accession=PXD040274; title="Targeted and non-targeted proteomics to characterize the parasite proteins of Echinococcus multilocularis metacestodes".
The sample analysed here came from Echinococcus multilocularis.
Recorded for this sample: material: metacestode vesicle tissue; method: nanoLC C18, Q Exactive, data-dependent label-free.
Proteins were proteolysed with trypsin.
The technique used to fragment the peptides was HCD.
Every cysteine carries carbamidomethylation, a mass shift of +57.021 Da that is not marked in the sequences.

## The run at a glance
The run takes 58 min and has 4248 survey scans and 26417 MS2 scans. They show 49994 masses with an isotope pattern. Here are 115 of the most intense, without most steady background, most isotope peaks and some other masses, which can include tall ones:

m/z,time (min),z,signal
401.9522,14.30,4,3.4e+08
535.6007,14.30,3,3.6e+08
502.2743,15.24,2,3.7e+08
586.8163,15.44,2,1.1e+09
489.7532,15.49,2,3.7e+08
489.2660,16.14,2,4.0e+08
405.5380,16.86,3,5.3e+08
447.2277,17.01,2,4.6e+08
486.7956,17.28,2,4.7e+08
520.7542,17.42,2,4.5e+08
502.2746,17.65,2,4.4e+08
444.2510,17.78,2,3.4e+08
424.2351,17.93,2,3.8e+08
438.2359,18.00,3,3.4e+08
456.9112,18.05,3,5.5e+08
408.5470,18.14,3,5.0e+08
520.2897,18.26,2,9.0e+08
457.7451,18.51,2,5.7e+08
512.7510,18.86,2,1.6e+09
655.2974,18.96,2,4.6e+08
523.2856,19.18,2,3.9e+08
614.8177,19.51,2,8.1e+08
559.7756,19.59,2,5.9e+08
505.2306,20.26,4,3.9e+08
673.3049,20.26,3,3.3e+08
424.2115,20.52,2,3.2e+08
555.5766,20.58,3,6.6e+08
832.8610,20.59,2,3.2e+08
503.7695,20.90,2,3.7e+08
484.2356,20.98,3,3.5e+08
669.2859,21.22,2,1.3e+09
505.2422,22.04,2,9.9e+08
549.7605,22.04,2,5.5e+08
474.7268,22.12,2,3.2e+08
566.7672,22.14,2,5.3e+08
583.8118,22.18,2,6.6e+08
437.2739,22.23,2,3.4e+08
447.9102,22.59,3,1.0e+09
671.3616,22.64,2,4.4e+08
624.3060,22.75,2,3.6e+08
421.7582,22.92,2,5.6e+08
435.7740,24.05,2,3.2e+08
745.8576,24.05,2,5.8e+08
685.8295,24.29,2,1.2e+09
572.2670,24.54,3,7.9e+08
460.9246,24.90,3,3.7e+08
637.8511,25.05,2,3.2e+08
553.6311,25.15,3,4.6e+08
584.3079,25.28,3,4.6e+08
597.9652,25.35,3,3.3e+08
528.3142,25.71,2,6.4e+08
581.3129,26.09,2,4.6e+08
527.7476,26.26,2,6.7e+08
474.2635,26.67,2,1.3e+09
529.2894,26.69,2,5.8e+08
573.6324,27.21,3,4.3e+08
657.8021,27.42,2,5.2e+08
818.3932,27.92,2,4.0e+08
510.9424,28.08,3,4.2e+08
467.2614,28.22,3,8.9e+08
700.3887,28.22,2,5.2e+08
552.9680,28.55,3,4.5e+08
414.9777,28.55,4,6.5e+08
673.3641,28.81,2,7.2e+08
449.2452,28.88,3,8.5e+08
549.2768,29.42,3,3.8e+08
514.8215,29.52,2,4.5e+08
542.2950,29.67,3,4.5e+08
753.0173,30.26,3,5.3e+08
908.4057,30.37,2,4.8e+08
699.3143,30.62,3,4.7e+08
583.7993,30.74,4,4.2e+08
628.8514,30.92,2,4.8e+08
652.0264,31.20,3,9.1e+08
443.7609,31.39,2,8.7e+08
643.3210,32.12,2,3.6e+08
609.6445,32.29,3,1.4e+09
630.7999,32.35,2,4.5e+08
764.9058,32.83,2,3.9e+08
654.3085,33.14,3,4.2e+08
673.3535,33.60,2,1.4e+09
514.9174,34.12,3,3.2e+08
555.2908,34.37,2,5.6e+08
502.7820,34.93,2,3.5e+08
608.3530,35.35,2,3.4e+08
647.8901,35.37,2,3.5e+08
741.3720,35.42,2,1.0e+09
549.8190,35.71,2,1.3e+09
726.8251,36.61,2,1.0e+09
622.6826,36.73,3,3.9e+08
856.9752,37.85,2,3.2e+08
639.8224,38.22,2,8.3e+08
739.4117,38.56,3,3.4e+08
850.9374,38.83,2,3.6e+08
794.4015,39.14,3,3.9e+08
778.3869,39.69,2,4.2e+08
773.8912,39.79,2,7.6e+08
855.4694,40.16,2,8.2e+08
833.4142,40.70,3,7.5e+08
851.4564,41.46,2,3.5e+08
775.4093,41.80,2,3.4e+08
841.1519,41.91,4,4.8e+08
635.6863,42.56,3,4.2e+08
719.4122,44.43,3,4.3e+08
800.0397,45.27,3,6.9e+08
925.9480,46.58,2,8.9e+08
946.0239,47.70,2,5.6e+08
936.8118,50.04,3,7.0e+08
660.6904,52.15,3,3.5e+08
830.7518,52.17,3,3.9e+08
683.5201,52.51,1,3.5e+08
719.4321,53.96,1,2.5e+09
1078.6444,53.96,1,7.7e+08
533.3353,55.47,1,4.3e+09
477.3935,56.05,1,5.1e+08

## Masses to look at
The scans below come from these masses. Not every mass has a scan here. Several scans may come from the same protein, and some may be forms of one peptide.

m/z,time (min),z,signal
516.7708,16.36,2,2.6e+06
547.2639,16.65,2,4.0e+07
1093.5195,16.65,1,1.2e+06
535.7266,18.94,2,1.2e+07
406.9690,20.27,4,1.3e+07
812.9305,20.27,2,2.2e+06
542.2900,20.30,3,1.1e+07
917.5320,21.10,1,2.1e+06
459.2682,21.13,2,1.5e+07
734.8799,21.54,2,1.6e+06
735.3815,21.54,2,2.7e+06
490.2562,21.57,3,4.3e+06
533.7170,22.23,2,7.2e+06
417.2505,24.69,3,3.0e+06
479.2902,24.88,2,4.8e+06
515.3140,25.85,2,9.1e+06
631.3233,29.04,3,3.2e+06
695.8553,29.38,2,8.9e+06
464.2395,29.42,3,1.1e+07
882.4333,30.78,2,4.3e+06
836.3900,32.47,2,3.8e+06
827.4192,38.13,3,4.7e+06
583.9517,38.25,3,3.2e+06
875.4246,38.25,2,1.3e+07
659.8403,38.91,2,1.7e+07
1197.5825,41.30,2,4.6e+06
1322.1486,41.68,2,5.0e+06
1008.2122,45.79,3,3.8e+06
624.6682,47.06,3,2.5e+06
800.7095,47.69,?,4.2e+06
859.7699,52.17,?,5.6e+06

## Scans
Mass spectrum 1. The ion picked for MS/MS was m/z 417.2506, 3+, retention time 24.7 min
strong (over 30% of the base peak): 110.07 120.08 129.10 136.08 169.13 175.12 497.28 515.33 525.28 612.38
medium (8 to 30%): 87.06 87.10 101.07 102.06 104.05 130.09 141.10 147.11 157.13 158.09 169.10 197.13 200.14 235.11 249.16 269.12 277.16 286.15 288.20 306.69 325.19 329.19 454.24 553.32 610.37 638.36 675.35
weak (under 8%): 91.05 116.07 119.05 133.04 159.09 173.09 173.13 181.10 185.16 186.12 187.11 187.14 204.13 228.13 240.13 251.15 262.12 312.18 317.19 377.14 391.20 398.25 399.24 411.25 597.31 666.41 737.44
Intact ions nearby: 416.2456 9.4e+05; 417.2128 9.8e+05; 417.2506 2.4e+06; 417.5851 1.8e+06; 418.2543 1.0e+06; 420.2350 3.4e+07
Proposed peptides: {"ERPAAIPVQIR": "99%"}
From: non-specific serine/threonine protein kinase (EmuJ_000896700, A0A068YGH3)
Labelled peaks:
ion	m/z
y1	175.12
y2	288.20
y4	515.33
y5	612.38
y5^2+	306.69
b2	286.15
b4	454.24
b5	525.28
b6	638.36
y1-NH3	158.09
y3-H2O	398.25
y3-NH3	399.24
b2-NH3	269.12
a1	102.06
a5	497.28
a6	610.37
parent-H2O^3+	411.25
internal PAA	240.13
internal PVQ	325.19
imm Q	101.07

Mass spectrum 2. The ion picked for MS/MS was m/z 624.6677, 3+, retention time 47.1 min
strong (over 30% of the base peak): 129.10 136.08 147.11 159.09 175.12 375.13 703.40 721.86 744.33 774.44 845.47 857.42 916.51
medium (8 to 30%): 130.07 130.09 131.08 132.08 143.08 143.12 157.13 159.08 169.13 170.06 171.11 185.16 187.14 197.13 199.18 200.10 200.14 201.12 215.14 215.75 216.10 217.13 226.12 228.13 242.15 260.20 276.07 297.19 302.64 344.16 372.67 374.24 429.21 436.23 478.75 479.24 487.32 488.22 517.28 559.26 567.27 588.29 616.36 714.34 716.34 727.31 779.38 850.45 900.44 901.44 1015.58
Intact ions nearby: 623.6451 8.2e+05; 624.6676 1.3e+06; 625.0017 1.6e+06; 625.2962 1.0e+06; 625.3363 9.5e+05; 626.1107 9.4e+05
Proposed peptides: {"CDVIAQGIVAAASELNIK": "99%"}
From: Succinate--CoA ligase [ADP-forming] subunit beta, mitochondrial (EmuJ_000519200, A0A068XZR5)
Labelled peaks:
ion	m/z
y1	147.11
y2	260.20
y3	374.24
y4	487.32
y5	616.36
y6	703.40
y7	774.44
y8	845.47
y9	916.51
y10	1015.58
b2	276.07
b3	375.13
b4	488.22
b5	559.26
b7	744.33
b8	857.42
y1-H2O	129.10
y1-NH3	130.09
b7-NH3	727.31
a7	716.34
internal VAA	242.15

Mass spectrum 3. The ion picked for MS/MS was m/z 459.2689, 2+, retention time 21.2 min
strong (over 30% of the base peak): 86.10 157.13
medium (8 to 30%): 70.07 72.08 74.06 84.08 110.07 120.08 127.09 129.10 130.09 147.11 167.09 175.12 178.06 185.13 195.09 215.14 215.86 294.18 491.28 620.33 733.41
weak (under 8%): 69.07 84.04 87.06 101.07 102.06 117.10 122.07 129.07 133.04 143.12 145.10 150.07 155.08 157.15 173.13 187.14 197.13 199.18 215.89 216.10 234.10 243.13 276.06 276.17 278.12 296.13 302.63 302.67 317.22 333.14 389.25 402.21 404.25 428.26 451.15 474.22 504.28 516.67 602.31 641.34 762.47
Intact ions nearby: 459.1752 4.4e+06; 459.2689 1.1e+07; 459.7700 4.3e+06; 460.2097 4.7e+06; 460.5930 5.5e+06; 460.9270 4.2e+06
Proposed peptides: {"AIIESSGLK": "99%"}
From: Succinate--CoA ligase [ADP-forming] subunit beta, mitochondrial (EmuJ_000519200, A0A068XZR5)
Labelled peaks:
ion	m/z
y1	147.11
y3	317.22
y4	404.25
y5	491.28
y6	620.33
y7	733.41
b2	185.13
y1-H2O	129.10
y1-NH3	130.09
y6-H2O	602.31
a2	157.13
internal IE-CO	215.14
internal IE	243.13
imm E-H2O	84.04
imm K-NH3	84.08
imm L/I	86.10
imm E	102.06

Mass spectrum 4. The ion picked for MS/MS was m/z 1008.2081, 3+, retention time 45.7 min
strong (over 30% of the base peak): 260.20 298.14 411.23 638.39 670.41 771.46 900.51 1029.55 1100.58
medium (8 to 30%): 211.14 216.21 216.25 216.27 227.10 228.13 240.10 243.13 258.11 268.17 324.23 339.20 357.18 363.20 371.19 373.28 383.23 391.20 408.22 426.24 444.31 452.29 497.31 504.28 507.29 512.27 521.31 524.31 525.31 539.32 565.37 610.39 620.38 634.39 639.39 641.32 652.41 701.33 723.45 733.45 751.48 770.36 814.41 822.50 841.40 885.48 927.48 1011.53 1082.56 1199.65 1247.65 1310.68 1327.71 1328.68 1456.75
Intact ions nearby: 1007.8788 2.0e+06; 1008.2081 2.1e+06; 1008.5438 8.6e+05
Proposed peptides: {"VSAGPIIIASSQGGVN(deam)IEQVAEETPEAIIK with an M+1 precursor": "40%", "VSAGPIIIASSQGGVNIEQVAEETPEAIIK with an M+2 precursor": "35%", "VSAGPIIIASSQ(deam)GGVNIEQVAEETPEAIIK with an M+1 precursor": "10%"}
Deamidation and a 13C precursor both add about 1 Da.
From: Succinate--CoA ligase [ADP-forming] subunit beta, mitochondrial (EmuJ_000519200, A0A068XZR5)
Labelled peaks (best match):
ion	m/z
y2	260.20
y3	373.28
y4	444.31
y6	670.41
y7	771.46
y8	900.51
y9	1029.55
y10	1100.58
y11	1199.65
y12	1327.71
y13	1456.75
b6	525.31
b7	638.39
b8	751.48
b9	822.50
y6-H2O	652.41
y9-H2O	1011.53
y10-H2O	1082.56
y12-NH3	1310.68
b6-H2O	507.29
b7-H2O	620.38
b8-H2O	733.45
a6	497.31
internal PI	211.14
internal PE	227.10
internal QV	228.13
internal EQ-H2O	240.10
internal IE	243.13
internal EQ	258.11
internal GPI	268.17
internal PEA	298.14
internal PII	324.23
internal AGPI	339.20
internal EQV	357.18
internal IEQ	371.19
internal PEAI	411.23
internal PEAII	524.31

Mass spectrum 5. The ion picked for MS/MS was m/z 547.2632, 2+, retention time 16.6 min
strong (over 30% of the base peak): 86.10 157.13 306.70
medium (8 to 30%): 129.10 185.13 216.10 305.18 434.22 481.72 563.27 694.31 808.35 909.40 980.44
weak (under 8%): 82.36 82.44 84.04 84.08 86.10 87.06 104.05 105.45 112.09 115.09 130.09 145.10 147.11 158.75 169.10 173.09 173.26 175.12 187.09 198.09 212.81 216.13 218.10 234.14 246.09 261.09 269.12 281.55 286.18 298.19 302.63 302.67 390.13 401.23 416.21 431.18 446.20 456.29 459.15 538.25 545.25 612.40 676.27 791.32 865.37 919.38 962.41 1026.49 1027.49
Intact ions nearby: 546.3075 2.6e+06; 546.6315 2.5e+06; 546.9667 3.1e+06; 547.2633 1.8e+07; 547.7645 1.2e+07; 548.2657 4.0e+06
Proposed peptides: {"IATNMEEASK": "99%"}
From: Succinate--CoA ligase [ADP-forming] subunit beta, mitochondrial (EmuJ_000519200, A0A068XZR5)
Labelled peaks:
ion	m/z
y1	147.11
y2	234.14
y3	305.18
y4	434.22
y5	563.27
y6	694.31
y7	808.35
y8	909.40
y9	980.44
b2	185.13
b3	286.18
y1-H2O	129.10
y1-NH3	130.09
y2-H2O	216.13
y4-H2O	416.21
y5-H2O	545.25
y7-NH3	791.32
y8-H2O^2+	446.20
y9-H2O^2+	481.72
a2	157.13
internal AT-CO	145.10
internal AT	173.09
internal TN-H2O	198.09
internal TN	216.10
internal NM-CO	218.10
internal NM	246.09
internal ME	261.09
internal MEE	390.13
imm E-H2O	84.04
imm K-NH3	84.08
imm L/I	86.10
imm N	87.06
imm M	104.05

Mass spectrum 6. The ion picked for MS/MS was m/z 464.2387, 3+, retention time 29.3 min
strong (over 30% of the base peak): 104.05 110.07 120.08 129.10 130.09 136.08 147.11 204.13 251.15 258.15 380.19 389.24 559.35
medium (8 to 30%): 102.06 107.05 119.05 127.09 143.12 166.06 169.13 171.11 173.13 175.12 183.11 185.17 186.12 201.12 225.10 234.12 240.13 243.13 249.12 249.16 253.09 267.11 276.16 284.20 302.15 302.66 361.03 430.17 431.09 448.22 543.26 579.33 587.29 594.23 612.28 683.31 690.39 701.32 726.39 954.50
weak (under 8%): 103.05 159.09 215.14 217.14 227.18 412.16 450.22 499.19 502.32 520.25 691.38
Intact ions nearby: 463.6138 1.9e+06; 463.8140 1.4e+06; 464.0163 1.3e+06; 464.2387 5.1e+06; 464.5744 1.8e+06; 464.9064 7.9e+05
Proposed peptides: {"IHEYSAMGLLEK": "99%"}
From: Succinate--CoA ligase [ADP-forming] subunit beta, mitochondrial (EmuJ_000519200, A0A068XZR5)
Labelled peaks:
ion	m/z
y1	147.11
y2	276.16
y3	389.24
y4	502.32
y5	559.35
y6	690.39
b2	251.15
b3	380.19
b4	543.26
b6	701.32
y1-H2O	129.10
y1-NH3	130.09
y2-H2O	258.15
b5-H2O	612.28
b6-H2O	683.31
internal GL-CO	143.12
internal GL	171.11
internal LE-CO	215.14
internal LL	227.18
internal LE	243.13
internal HE	267.11
internal GLL	284.20
internal MGL	302.15
internal HEY-H2O	412.16
internal HEY	430.17
imm E	102.06
imm M	104.05
imm H	110.07
imm Y	136.08

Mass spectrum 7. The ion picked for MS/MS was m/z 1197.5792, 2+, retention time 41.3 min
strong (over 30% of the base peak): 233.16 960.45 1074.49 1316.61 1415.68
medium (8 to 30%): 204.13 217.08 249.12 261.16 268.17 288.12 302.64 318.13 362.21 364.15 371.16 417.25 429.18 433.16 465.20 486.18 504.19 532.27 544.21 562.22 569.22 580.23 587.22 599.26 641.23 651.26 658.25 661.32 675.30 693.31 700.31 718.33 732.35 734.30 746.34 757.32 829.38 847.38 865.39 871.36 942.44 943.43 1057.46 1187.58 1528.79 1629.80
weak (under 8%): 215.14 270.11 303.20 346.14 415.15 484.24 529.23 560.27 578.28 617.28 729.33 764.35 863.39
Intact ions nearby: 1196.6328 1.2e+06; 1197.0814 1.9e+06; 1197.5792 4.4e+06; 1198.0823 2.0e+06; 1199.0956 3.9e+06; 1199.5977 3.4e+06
Proposed peptides: {"LFTDTDATLVEINPMAEDNVGK with an M+1 precursor": "99%"}
From: Succinate--CoA ligase [ADP-forming] subunit beta, mitochondrial (EmuJ_000519200, A0A068XZR5)
Labelled peaks:
ion	m/z
y2	204.13
y3	303.20
y4	417.25
y5	532.27
y6	661.32
y7	732.35
y8	863.39
y9	960.45
y10	1074.49
y11	1187.58
y12	1316.61
y13	1415.68
b2	261.16
b3	362.21
b5	578.28
b6	693.31
b7	764.35
b8	865.39
y9-H2O	942.44
y10-NH3	1057.46
b5-H2O	560.27
b6-H2O	675.30
b7-H2O	746.34
b8-H2O	847.38
a2	233.16
internal TL	215.14
internal TD	217.08
internal FT	249.12
internal TDA-H2O	270.11
internal TDA	288.12
internal TDT	318.13
internal FTD-H2O	346.14
internal FTD	364.15
internal PMAE	429.18
internal TDTD	433.16
internal FTDT	465.20
internal PMAED	544.21
internal PMAEDN	658.25

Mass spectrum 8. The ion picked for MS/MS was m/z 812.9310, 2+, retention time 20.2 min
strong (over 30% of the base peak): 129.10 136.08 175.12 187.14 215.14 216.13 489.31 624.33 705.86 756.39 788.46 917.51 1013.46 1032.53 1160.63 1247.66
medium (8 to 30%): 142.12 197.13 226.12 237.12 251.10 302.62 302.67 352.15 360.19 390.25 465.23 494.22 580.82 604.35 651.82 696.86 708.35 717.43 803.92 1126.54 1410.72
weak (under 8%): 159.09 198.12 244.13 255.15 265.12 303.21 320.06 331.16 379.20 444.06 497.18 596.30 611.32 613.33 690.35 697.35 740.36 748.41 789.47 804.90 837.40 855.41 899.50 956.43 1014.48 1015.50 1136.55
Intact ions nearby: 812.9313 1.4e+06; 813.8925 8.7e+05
Proposed peptides: {"ITYSKDEALDVSKR": "99%"}
From: Succinate--CoA ligase [ADP-forming] subunit beta, mitochondrial (EmuJ_000519200, A0A068XZR5)
Labelled peaks:
ion	m/z
y1	175.12
y2	303.21
y3	390.25
y4	489.31
y5	604.35
y6	717.43
y7	788.46
y8	917.51
y9	1032.53
y10	1160.63
y10^2+	580.82
y11	1247.66
y11^2+	624.33
y12	1410.72
y12^2+	705.86
y13^2+	756.39
b2	215.14
b4	465.23
b6	708.35
b7	837.40
b10	1136.55
y8-H2O	899.50
y9-NH3	1015.50
y12-H2O^2+	696.86
y12-NH3^2+	697.35
b2-H2O	197.13
b3-H2O	360.19
b6-H2O	690.35
a2	187.14
parent-H2O^2+	803.92
internal SK-H2O	198.12
internal SK	216.13
internal TY-CO	237.12
internal KD	244.13
internal YS	251.10
internal TY	265.12
internal SKD	331.16
internal TYS	352.15
internal YSK	379.20
internal YSKD	494.22
imm Y	136.08

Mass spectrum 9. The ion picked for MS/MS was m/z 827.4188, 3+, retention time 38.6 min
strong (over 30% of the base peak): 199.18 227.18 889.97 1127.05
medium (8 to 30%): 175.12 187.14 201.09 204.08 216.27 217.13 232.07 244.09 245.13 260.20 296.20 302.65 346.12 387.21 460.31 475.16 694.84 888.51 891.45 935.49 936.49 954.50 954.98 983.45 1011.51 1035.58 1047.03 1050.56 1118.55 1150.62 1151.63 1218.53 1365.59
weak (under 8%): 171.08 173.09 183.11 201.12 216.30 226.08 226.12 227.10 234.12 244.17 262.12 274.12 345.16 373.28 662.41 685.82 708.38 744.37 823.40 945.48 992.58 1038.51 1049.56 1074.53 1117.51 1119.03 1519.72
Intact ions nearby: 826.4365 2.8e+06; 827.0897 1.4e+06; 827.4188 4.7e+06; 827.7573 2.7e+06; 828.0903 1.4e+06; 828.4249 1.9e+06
Proposed peptides: no reliable match

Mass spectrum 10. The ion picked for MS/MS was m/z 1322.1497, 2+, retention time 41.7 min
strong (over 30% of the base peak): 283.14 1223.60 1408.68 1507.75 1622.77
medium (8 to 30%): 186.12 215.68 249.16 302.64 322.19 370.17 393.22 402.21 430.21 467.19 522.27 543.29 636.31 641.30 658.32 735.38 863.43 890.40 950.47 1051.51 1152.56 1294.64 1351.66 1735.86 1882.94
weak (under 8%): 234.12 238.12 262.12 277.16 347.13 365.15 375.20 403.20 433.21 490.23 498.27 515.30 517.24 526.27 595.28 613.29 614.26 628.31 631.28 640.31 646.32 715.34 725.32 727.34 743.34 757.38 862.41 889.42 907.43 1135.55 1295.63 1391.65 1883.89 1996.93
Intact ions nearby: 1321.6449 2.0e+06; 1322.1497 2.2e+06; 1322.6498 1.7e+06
Proposed peptides: {"LYGGSPANFLDVGGAATTSQVNEAFR with an M+1 precursor": "99%"}
From: Succinate--CoA ligase [ADP-forming] subunit beta, mitochondrial (EmuJ_000519200, A0A068XZR5)
Labelled peaks:
ion	m/z
y2	322.19
y3	393.22
y4	522.27
y5	636.31
y6	735.38
y7	863.43
y8	950.47
y9	1051.51
y10	1152.56
y11	1223.60
y12	1294.64
y13	1351.66
y14	1408.68
y15	1507.75
y16	1622.77
y17	1735.86
y18	1882.94
b2	277.16
b7	646.32
b9	907.43
b11	1135.55
y14-NH3	1391.65
b7-H2O	628.31
b8-NH3	743.34
b9-H2O	889.42
b9-NH3	890.40
a2	249.16
internal NF-CO	234.12
internal NF	262.12
internal PAN	283.14
internal YGGS	365.15
internal SPAN	370.17
internal NFL	375.20
internal PANF	430.21
internal NFLD	490.23
internal PANFL	543.29
internal PANFLD	658.32

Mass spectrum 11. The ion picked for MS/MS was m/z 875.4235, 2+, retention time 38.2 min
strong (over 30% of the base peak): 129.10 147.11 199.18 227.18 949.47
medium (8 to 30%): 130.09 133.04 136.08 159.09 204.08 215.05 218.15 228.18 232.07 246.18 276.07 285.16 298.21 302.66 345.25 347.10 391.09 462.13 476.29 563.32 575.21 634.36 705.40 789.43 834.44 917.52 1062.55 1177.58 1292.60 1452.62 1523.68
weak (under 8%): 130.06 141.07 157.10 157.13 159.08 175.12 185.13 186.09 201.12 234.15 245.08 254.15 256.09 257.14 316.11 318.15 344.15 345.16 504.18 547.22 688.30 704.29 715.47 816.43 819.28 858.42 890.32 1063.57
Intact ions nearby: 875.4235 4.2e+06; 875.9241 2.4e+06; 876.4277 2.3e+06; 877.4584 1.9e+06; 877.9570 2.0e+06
Proposed peptides: {"ILACDDLDEAASMVVK": "99%"}
From: Succinate--CoA ligase [ADP-forming] subunit beta, mitochondrial (EmuJ_000519200, A0A068XZR5)
Labelled peaks:
ion	m/z
y1	147.11
y2	246.18
y3	345.25
y4	476.29
y5	563.32
y6	634.36
y7	705.40
y8	834.44
y9	949.47
y10	1062.55
y11	1177.58
y12	1292.60
y13	1452.62
y14	1523.68
b2	227.18
b3	298.21
b6	688.30
y1-H2O	129.10
y1-NH3	130.09
y8-H2O	816.43
a2	199.18
internal AS-H2O	141.07
internal LA-CO	157.13
internal AS	159.08
internal LA	185.13
internal AC-CO	204.08
internal AC	232.07
internal DE	245.08
internal CD	276.07
internal DEA	316.11
internal SMV	318.15
internal DDL	344.15
internal LAC	345.16
internal ACD	347.10
internal CDD	391.09
internal ACDD	462.13
internal CDDL	504.18
imm C(cam)	133.04

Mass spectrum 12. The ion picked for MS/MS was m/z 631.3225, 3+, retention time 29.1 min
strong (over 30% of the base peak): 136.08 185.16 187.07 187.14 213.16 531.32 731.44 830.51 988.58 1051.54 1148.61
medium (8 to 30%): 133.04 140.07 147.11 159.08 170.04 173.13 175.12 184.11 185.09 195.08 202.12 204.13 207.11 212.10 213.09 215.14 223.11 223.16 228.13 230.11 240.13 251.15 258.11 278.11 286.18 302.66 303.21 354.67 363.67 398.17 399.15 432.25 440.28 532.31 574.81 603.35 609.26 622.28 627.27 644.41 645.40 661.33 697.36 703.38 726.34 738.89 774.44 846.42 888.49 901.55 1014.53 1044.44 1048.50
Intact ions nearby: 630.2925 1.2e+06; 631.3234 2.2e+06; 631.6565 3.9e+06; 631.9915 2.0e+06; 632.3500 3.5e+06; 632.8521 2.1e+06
Proposed peptides: {"QTGEAGTVCSAVSIVERK": "99%"}
From: Succinate--CoA ligase [ADP-forming] subunit beta, mitochondrial (EmuJ_000519200, A0A068XZR5)
Labelled peaks:
ion	m/z
y1	147.11
y2	303.21
y3	432.25
y4	531.32
y5	644.41
y6	731.44
y7	830.51
y8	901.55
y9	988.58
y10	1148.61
y10^2+	574.81
y13^2+	703.38
y14^2+	738.89
b2	230.11
b2-H2O	212.10
b2-NH3	213.09
b4-H2O	398.17
b4-NH3	399.15
b7-H2O	627.27
b8-H2O	726.34
b11-H2O	1044.44
a2	202.12
internal GEA	258.11
imm C(cam)	133.04

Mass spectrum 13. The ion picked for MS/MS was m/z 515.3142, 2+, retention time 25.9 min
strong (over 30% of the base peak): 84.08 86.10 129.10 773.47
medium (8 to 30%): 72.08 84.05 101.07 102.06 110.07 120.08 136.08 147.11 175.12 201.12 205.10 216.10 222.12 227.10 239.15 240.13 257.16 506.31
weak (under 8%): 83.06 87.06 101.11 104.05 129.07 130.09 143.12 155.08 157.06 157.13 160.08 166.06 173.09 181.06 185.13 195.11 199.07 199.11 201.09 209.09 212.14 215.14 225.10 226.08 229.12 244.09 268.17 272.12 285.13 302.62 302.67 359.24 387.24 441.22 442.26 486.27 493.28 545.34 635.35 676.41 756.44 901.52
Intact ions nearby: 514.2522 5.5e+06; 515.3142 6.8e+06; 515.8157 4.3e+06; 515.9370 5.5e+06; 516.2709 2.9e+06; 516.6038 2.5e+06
Proposed peptides: {"KQPGIFALR": "99%"}
From: Succinate--CoA ligase [ADP-forming] subunit beta, mitochondrial (EmuJ_000519200, A0A068XZR5)
Labelled peaks:
ion	m/z
y1	175.12
y3	359.24
y4	506.31
y6	676.41
y7	773.47
y7^2+	387.24
y8	901.52
b2	257.16
y7-NH3	756.44
b2-H2O	239.15
b2-NH3	240.13
a1	101.11
internal PGI	268.17
internal PGIFA	486.27
imm Q-NH3	84.05
imm K-NH3	84.08
imm L/I	86.10
imm Q	101.07
imm F	120.08

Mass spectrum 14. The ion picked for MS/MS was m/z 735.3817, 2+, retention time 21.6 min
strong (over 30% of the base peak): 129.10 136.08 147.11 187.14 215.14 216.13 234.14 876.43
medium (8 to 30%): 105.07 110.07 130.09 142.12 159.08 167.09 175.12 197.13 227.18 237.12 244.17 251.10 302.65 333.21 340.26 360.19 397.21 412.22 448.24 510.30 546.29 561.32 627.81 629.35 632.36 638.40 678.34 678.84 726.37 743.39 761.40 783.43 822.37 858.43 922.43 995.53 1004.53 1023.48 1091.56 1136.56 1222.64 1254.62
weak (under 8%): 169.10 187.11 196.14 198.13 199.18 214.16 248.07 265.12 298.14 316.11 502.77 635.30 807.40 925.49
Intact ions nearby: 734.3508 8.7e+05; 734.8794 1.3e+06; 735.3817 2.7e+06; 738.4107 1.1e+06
Proposed peptides: {"ITYSKDEALDVSK with an M+1 precursor": "99%"}
From: Succinate--CoA ligase [ADP-forming] subunit beta, mitochondrial (EmuJ_000519200, A0A068XZR5)
Labelled peaks:
ion	m/z
y1	147.11
y2	234.14
y3	333.21
y4	448.24
y5	561.32
y6	632.36
y7	761.40
y8	876.43
y9	1004.53
y9^2+	502.77
y10	1091.56
y10^2+	546.29
y11	1254.62
y11^2+	627.81
y12^2+	678.34
b2	215.14
b10	1136.56
y1-H2O	129.10
y1-NH3	130.09
y2-H2O	216.13
y7-H2O	743.39
y8-H2O	858.43
b2-H2O	197.13
b3-H2O	360.19
a2	187.14
parent-NH3^2+	726.37
internal VS-H2O	169.10
internal VS	187.11
internal TY-CO	237.12
internal YS	251.10
internal TY	265.12
internal DEA	316.11
imm Y	136.08
y12^2+ isotope	678.84

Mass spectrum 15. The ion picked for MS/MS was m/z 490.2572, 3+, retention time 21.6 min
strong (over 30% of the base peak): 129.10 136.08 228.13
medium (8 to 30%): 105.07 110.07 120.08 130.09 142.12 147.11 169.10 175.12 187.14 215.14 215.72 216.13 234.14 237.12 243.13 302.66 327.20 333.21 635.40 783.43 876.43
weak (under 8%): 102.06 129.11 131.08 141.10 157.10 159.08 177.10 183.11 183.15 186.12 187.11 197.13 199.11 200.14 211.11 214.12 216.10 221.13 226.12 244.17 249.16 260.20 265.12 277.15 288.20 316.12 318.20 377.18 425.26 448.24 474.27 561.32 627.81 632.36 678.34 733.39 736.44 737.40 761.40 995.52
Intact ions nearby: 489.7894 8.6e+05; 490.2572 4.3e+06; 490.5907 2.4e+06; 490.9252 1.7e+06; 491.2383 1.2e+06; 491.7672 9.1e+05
Relative to scan 8, the neutral mass is about 156.10 Da lighter. The peaks in common include scan 8's b2. Shifted by that mass: scan 8's y2 to 147.11 (y1 here), y3 to 234.14 (y2 here), y4 to 333.21 (y3 here), y5 to 448.24 (y4 here), y7 to 632.36 (y6 here).
Proposed peptides: {"ITYSKDEALDVSK": "99%"}
From: Succinate--CoA ligase [ADP-forming] subunit beta, mitochondrial (EmuJ_000519200, A0A068XZR5)
Labelled peaks:
ion	m/z
y1	147.11
y2	234.14
y3	333.21
y4	448.24
y6	632.36
y7	761.40
y8	876.43
y11^2+	627.81
y12^2+	678.34
b2	215.14
y1-H2O	129.10
y1-NH3	130.09
y2-H2O	216.13
b2-H2O	197.13
a2	187.14
internal DEA	316.12
imm E	102.06
imm Y	136.08

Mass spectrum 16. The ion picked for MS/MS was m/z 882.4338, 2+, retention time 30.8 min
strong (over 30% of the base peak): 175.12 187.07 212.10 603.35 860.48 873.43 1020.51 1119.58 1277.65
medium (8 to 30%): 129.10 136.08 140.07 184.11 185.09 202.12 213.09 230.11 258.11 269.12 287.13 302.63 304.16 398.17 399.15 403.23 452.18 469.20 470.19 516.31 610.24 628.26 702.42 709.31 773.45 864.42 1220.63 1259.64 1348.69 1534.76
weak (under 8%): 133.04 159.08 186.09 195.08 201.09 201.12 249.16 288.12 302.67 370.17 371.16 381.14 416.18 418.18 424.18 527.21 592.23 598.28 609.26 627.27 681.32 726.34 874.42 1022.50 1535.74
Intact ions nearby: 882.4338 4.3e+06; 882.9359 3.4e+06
Compared with scan 12, this peptide measures about 128.09 Da lighter. Recurring here: scan 12's b2. Moved by the same mass: that scan's y2 to 175.12 (y1 here), y3 to 304.16 (y2 here), y4 to 403.23 (y3 here), y5 to 516.31 (y4 here), y6 to 603.35 (y5 here).
Proposed peptides: {"QTGEAGTVCSAVSIVER": "99%"}
From: Succinate--CoA ligase [ADP-forming] subunit beta, mitochondrial (EmuJ_000519200, A0A068XZR5)
Labelled peaks:
ion	m/z
y1	175.12
y2	304.16
y3	403.23
y4	516.31
y5	603.35
y6	702.42
y7	773.45
y8	860.48
y9	1020.51
y10	1119.58
y11	1220.63
y12	1277.65
y13	1348.69
y15	1534.76
b2	230.11
b3	287.13
b4	416.18
y12-H2O	1259.64
b2-H2O	212.10
b2-NH3	213.09
b3-H2O	269.12
b4-H2O	398.17
b4-NH3	399.15
b5-H2O	469.20
b5-NH3	470.19
b6-NH3	527.21
b7-H2O	627.27
b7-NH3	628.26
b8-H2O	726.34
a2	202.12
parent-H2O^2+	873.43
internal TG	159.08
internal GE	187.07
internal EA	201.09
internal TV	201.12
internal GEA	258.11
internal TGE	288.12
internal GTVC	418.18
imm C(cam)	133.04

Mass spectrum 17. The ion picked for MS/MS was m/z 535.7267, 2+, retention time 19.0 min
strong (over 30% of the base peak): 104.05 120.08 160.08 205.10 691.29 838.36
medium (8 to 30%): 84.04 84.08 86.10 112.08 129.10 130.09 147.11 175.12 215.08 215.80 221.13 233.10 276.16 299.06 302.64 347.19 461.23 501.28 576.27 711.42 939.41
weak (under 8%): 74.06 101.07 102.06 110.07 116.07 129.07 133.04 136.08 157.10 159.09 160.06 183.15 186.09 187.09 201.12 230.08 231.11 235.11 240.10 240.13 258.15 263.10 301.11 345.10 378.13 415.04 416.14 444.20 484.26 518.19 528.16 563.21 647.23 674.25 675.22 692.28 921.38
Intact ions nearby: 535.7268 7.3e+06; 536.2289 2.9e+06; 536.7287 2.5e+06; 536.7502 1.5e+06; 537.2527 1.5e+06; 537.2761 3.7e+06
Proposed peptides: {"MTFDDNAEK": "99%"}
From: Succinate--CoA ligase [ADP-forming] subunit beta, mitochondrial (EmuJ_000519200, A0A068XZR5)
Labelled peaks:
ion	m/z
y1	147.11
y2	276.16
y3	347.19
y4	461.23
y5	576.27
y6	691.29
y7	838.36
y8	939.41
b2	233.10
y1-H2O	129.10
y1-NH3	130.09
y2-H2O	258.15
y4-NH3	444.20
b2-H2O	215.08
a2	205.10
internal NA	186.09
internal DN	230.08
internal FD-CO	235.11
internal FD	263.10
internal DNA	301.11
internal DDN	345.10
internal FDD	378.13
internal DDNA	416.14
imm T	74.06
imm E-H2O	84.04
imm K-NH3	84.08
imm E	102.06
imm M	104.05
imm F	120.08

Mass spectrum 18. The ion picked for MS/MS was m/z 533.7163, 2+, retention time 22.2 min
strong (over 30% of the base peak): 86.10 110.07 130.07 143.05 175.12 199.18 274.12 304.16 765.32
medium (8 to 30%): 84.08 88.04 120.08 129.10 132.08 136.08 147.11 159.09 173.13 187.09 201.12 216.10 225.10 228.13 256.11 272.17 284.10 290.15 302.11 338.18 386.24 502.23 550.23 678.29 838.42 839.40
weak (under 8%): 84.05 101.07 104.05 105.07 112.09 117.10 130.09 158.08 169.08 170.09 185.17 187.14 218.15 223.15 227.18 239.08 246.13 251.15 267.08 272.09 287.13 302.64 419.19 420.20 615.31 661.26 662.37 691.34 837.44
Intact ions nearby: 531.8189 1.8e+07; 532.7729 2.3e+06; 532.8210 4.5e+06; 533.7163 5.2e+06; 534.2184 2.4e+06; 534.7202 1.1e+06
Proposed peptides: {"DWSQMDER": "99%"}
From: Succinate--CoA ligase [ADP-forming] subunit beta, mitochondrial (EmuJ_000519200, A0A068XZR5)
Labelled peaks:
ion	m/z
y1	175.12
y2	304.16
y3	419.19
y4	550.23
y5	678.29
y6	765.32
b2	302.11
y2-NH3	287.13
y5-NH3	661.26
b2-H2O	284.10
a1	88.04
a2	274.12
imm E-H2O	84.05
imm Q	101.07
imm M	104.05
imm R-NH3	112.09
imm W	159.09

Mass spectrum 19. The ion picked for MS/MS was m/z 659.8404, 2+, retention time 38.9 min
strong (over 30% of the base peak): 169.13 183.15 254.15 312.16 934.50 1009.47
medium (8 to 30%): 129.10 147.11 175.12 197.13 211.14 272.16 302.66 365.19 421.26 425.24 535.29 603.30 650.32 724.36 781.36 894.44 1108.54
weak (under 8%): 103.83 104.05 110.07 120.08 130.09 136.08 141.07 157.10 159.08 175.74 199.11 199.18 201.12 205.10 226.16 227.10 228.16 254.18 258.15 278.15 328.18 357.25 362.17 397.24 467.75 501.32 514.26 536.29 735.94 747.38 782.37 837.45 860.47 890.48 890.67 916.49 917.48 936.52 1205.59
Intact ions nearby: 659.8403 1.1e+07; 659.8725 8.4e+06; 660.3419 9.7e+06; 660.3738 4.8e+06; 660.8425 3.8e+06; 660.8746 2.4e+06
Proposed peptides: {"IPVDIMDGLSMK": "99%"}
From: Succinate--CoA ligase [ADP-forming] subunit beta, mitochondrial (EmuJ_000519200, A0A068XZR5)
Labelled peaks:
ion	m/z
y1	147.11
y2	278.15
y3	365.19
y5	535.29
y6	650.32
y7	781.36
y8	894.44
y9	1009.47
y10	1108.54
y11	1205.59
y11^2+	603.30
b2	211.14
b4	425.24
y1-H2O	129.10
y1-NH3	130.09
a2	183.15
a4	397.24
internal GLS	258.15
internal PVD	312.16
imm M	104.05
Likely co-fragmented peptide: GTLIPISTDFVR, charge 2, m/z 659.87; its peaks: b2 159.08, y1 175.12, b3 272.16, y3 421.26, y6 724.36, y7 837.45, y8 934.50

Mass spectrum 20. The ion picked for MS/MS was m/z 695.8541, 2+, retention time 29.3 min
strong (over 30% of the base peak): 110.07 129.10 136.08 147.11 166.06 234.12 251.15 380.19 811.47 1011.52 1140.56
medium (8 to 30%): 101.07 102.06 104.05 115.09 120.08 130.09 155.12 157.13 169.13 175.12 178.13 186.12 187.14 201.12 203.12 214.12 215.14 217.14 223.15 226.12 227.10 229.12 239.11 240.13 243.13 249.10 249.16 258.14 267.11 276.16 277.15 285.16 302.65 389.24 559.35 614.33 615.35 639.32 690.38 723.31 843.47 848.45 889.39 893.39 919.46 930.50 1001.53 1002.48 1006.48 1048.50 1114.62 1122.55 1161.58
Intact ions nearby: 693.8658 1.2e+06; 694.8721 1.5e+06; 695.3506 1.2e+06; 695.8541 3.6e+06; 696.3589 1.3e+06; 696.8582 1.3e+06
The same neutral mass as scan 6, in a different charge state and at about the same time. Shared peaks include that scan's b2, b3, y1, y2, y3 and y5.
Proposed peptides: {"IHEYSAMGLLEK": "99%"}
From: Succinate--CoA ligase [ADP-forming] subunit beta, mitochondrial (EmuJ_000519200, A0A068XZR5)
Labelled peaks:
ion	m/z
y1	147.11
y2	276.16
y3	389.24
y5	559.35
y8	848.45
y9	1011.52
y10	1140.56
y11^2+	639.32
b2	251.15
b3	380.19
b8	889.39
b9	1002.48
y1-H2O	129.10
y1-NH3	130.09
y2-H2O	258.14
y10-H2O	1122.55
a2	223.15
internal LE-CO	215.14
internal HE-CO	239.11
internal LE	243.13
internal HE-H2O	249.10
internal HE	267.11
imm E	102.06
imm M	104.05
imm H	110.07
imm Y	136.08

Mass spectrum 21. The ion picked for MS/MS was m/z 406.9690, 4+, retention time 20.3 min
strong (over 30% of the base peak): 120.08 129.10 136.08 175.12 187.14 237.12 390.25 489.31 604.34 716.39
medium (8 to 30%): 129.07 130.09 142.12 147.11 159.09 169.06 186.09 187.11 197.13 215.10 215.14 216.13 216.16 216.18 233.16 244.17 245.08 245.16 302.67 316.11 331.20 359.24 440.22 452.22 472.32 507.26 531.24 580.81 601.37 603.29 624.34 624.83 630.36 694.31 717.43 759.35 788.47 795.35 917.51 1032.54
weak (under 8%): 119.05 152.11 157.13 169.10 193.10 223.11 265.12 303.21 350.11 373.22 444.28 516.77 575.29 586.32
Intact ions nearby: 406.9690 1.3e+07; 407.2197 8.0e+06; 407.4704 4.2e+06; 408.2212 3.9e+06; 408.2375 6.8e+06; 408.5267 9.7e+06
Same neutral mass as scan 8, in a different charge state and at about the same time. Recurring here: scan 8's y4, y5, y6, y7, y8, y9, y10^2+ and y11^2+.
Proposed peptides: {"ITYSKDEALDVSKR": "99%"}
From: Succinate--CoA ligase [ADP-forming] subunit beta, mitochondrial (EmuJ_000519200, A0A068XZR5)
Labelled peaks:
ion	m/z
y1	175.12
y2	303.21
y3	390.25
y4	489.31
y4^2+	245.16
y5	604.34
y6	717.43
y7	788.47
y8	917.51
y9	1032.54
y9^2+	516.77
y10^2+	580.81
y11^2+	624.34
b2	215.14
y3-NH3	373.22
y5-H2O	586.32
b2-H2O	197.13
a2	187.14
internal VS-H2O	169.10
internal VS	187.11
internal DV	215.10
internal SK	216.13
internal TY-CO	237.12
internal DE	245.08
internal TY	265.12
internal DEA	316.11
imm Y	136.08

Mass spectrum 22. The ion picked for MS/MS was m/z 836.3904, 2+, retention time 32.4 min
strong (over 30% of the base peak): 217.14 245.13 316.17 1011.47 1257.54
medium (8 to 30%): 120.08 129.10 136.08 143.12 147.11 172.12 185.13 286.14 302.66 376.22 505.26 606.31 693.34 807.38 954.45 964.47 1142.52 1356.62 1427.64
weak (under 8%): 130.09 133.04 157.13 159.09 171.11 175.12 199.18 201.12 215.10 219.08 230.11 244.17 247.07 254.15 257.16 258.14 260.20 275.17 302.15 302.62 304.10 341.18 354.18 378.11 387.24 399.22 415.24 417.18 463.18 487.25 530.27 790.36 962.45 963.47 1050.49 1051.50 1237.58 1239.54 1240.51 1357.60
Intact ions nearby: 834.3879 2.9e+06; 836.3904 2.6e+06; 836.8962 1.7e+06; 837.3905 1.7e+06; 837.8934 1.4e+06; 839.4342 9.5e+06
Proposed peptides: {"MLAVDMGFNSTETQK": "99%"}
From: Succinate--CoA ligase [ADP-forming] subunit beta, mitochondrial (EmuJ_000519200, A0A068XZR5)
Labelled peaks:
ion	m/z
y1	147.11
y2	275.17
y3	376.22
y4	505.26
y5	606.31
y6	693.34
y7	807.38
y8	954.45
y9	1011.47
y10	1142.52
y11	1257.54
y12	1356.62
y13	1427.64
b2	245.13
b3	316.17
b4	415.24
b5	530.27
y1-H2O	129.10
y1-NH3	130.09
y2-H2O	257.16
y2-NH3	258.14
y4-H2O	487.25
y7-NH3	790.36
y11-H2O	1239.54
y11-NH3	1240.51
a2	217.14
a4	387.24
internal AV-CO	143.12
internal LA-CO	157.13
internal AV	171.11
internal LA	185.13
internal VD	215.10
internal DM-CO	219.08
internal TQ	230.11
internal DM	247.07
internal AVD	286.14
internal DMG	304.10
internal LAVD	399.22
imm F	120.08

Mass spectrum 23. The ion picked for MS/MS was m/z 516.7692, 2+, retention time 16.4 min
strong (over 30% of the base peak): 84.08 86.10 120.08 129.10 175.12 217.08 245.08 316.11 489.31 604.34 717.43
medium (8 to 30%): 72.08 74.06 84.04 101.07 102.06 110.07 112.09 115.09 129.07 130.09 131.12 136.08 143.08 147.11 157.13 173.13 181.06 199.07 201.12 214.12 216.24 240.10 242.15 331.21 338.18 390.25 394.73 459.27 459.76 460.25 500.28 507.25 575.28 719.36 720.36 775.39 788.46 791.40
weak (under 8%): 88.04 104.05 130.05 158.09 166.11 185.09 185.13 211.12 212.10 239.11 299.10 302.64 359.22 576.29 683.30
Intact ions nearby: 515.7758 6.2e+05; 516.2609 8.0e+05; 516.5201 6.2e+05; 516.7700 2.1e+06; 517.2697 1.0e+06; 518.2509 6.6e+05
Compared with scan 21, this peptide measures about 592.32 Da lighter. The peaks in common include that scan's y1, y3, y4, y5, y6 and y7.
Proposed peptides: {"DEALDVSKR": "99%"}
From: Succinate--CoA ligase [ADP-forming] subunit beta, mitochondrial (EmuJ_000519200, A0A068XZR5)
Labelled peaks:
ion	m/z
y1	175.12
y3	390.25
y4	489.31
y5	604.34
y6	717.43
y6^2+	359.22
y7	788.46
y7^2+	394.73
b2	245.08
b3	316.11
y1-NH3	158.09
a1	88.04
a2	217.08
internal AL-CO	157.13
internal AL	185.13
imm V	72.08
imm E-H2O	84.04
imm K-NH3	84.08
imm L/I	86.10
imm E	102.06
imm R-NH3	112.09

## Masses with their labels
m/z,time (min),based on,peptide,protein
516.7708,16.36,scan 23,DEALDVSKR,"Succinate--CoA ligase [ADP-forming] subunit beta, mitochondrial (A0A068XZR5)"
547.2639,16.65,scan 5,IATNMEEASK,"Succinate--CoA ligase [ADP-forming] subunit beta, mitochondrial (A0A068XZR5)"
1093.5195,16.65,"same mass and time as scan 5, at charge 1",IATNMEEASK,"Succinate--CoA ligase [ADP-forming] subunit beta, mitochondrial (A0A068XZR5)"
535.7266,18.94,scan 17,MTFDDNAEK,"Succinate--CoA ligase [ADP-forming] subunit beta, mitochondrial (A0A068XZR5)"
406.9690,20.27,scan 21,ITYSKDEALDVSKR,"Succinate--CoA ligase [ADP-forming] subunit beta, mitochondrial (A0A068XZR5)"
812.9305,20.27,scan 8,ITYSKDEALDVSKR,"Succinate--CoA ligase [ADP-forming] subunit beta, mitochondrial (A0A068XZR5)"
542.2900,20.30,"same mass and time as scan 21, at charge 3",ITYSKDEALDVSKR,"Succinate--CoA ligase [ADP-forming] subunit beta, mitochondrial (A0A068XZR5)"
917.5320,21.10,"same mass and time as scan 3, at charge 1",AIIESSGLK,"Succinate--CoA ligase [ADP-forming] subunit beta, mitochondrial (A0A068XZR5)"
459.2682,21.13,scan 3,AIIESSGLK,"Succinate--CoA ligase [ADP-forming] subunit beta, mitochondrial (A0A068XZR5)"
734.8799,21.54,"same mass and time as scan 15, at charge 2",ITYSKDEALDVSK,"Succinate--CoA ligase [ADP-forming] subunit beta, mitochondrial (A0A068XZR5)"
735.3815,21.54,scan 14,ITYSKDEALDVSK with an M+1 precursor,"Succinate--CoA ligase [ADP-forming] subunit beta, mitochondrial (A0A068XZR5)"
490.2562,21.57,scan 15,ITYSKDEALDVSK,"Succinate--CoA ligase [ADP-forming] subunit beta, mitochondrial (A0A068XZR5)"
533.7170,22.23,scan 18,DWSQMDER,"Succinate--CoA ligase [ADP-forming] subunit beta, mitochondrial (A0A068XZR5)"
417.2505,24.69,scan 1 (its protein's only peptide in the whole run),ERPAAIPVQIR,non-specific serine/threonine protein kinase (A0A068YGH3) (rests on one peptide)
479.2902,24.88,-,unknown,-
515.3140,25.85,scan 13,KQPGIFALR,"Succinate--CoA ligase [ADP-forming] subunit beta, mitochondrial (A0A068XZR5)"
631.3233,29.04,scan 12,QTGEAGTVCSAVSIVERK,"Succinate--CoA ligase [ADP-forming] subunit beta, mitochondrial (A0A068XZR5)"
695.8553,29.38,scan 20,IHEYSAMGLLEK,"Succinate--CoA ligase [ADP-forming] subunit beta, mitochondrial (A0A068XZR5)"
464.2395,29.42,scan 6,IHEYSAMGLLEK,"Succinate--CoA ligase [ADP-forming] subunit beta, mitochondrial (A0A068XZR5)"
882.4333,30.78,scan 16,QTGEAGTVCSAVSIVER,"Succinate--CoA ligase [ADP-forming] subunit beta, mitochondrial (A0A068XZR5)"
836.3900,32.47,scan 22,MLAVDMGFNSTETQK,"Succinate--CoA ligase [ADP-forming] subunit beta, mitochondrial (A0A068XZR5)"
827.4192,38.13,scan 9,unknown,-
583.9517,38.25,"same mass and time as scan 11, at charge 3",ILACDDLDEAASMVVK,"Succinate--CoA ligase [ADP-forming] subunit beta, mitochondrial (A0A068XZR5)"
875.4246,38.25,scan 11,ILACDDLDEAASMVVK,"Succinate--CoA ligase [ADP-forming] subunit beta, mitochondrial (A0A068XZR5)"
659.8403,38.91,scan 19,IPVDIMDGLSMK,"Succinate--CoA ligase [ADP-forming] subunit beta, mitochondrial (A0A068XZR5)"
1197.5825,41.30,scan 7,LFTDTDATLVEINPMAEDNVGK with an M+1 precursor,"Succinate--CoA ligase [ADP-forming] subunit beta, mitochondrial (A0A068XZR5)"
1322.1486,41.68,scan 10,LYGGSPANFLDVGGAATTSQVNEAFR with an M+1 precursor,"Succinate--CoA ligase [ADP-forming] subunit beta, mitochondrial (A0A068XZR5)"
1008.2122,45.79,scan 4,VSAGPIIIASSQGGVN(deam)IEQVAEETPEAIIK with an M+1 precursor (uncertain),"Succinate--CoA ligase [ADP-forming] subunit beta, mitochondrial (A0A068XZR5)"
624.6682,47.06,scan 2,CDVIAQGIVAAASELNIK,"Succinate--CoA ligase [ADP-forming] subunit beta, mitochondrial (A0A068XZR5)"
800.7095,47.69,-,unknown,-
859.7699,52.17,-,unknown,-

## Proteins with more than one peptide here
- Scans 2, 3, 4, 5, 6, 7, 8, 10, 11, 12, 13, 14, 15, 16, 17, 18, 19, 20, 21, 22 and 23: 18 peptides of Succinate--CoA ligase [ADP-forming] subunit beta, mitochondrial (EmuJ_000519200, A0A068XZR5). These scans cover residues 25-36, 46-55, 95-108, 118-135, 150-191, 195-209, 221-242, 250-275, 312-337, 359-376 and 393-417 of its 438 residues.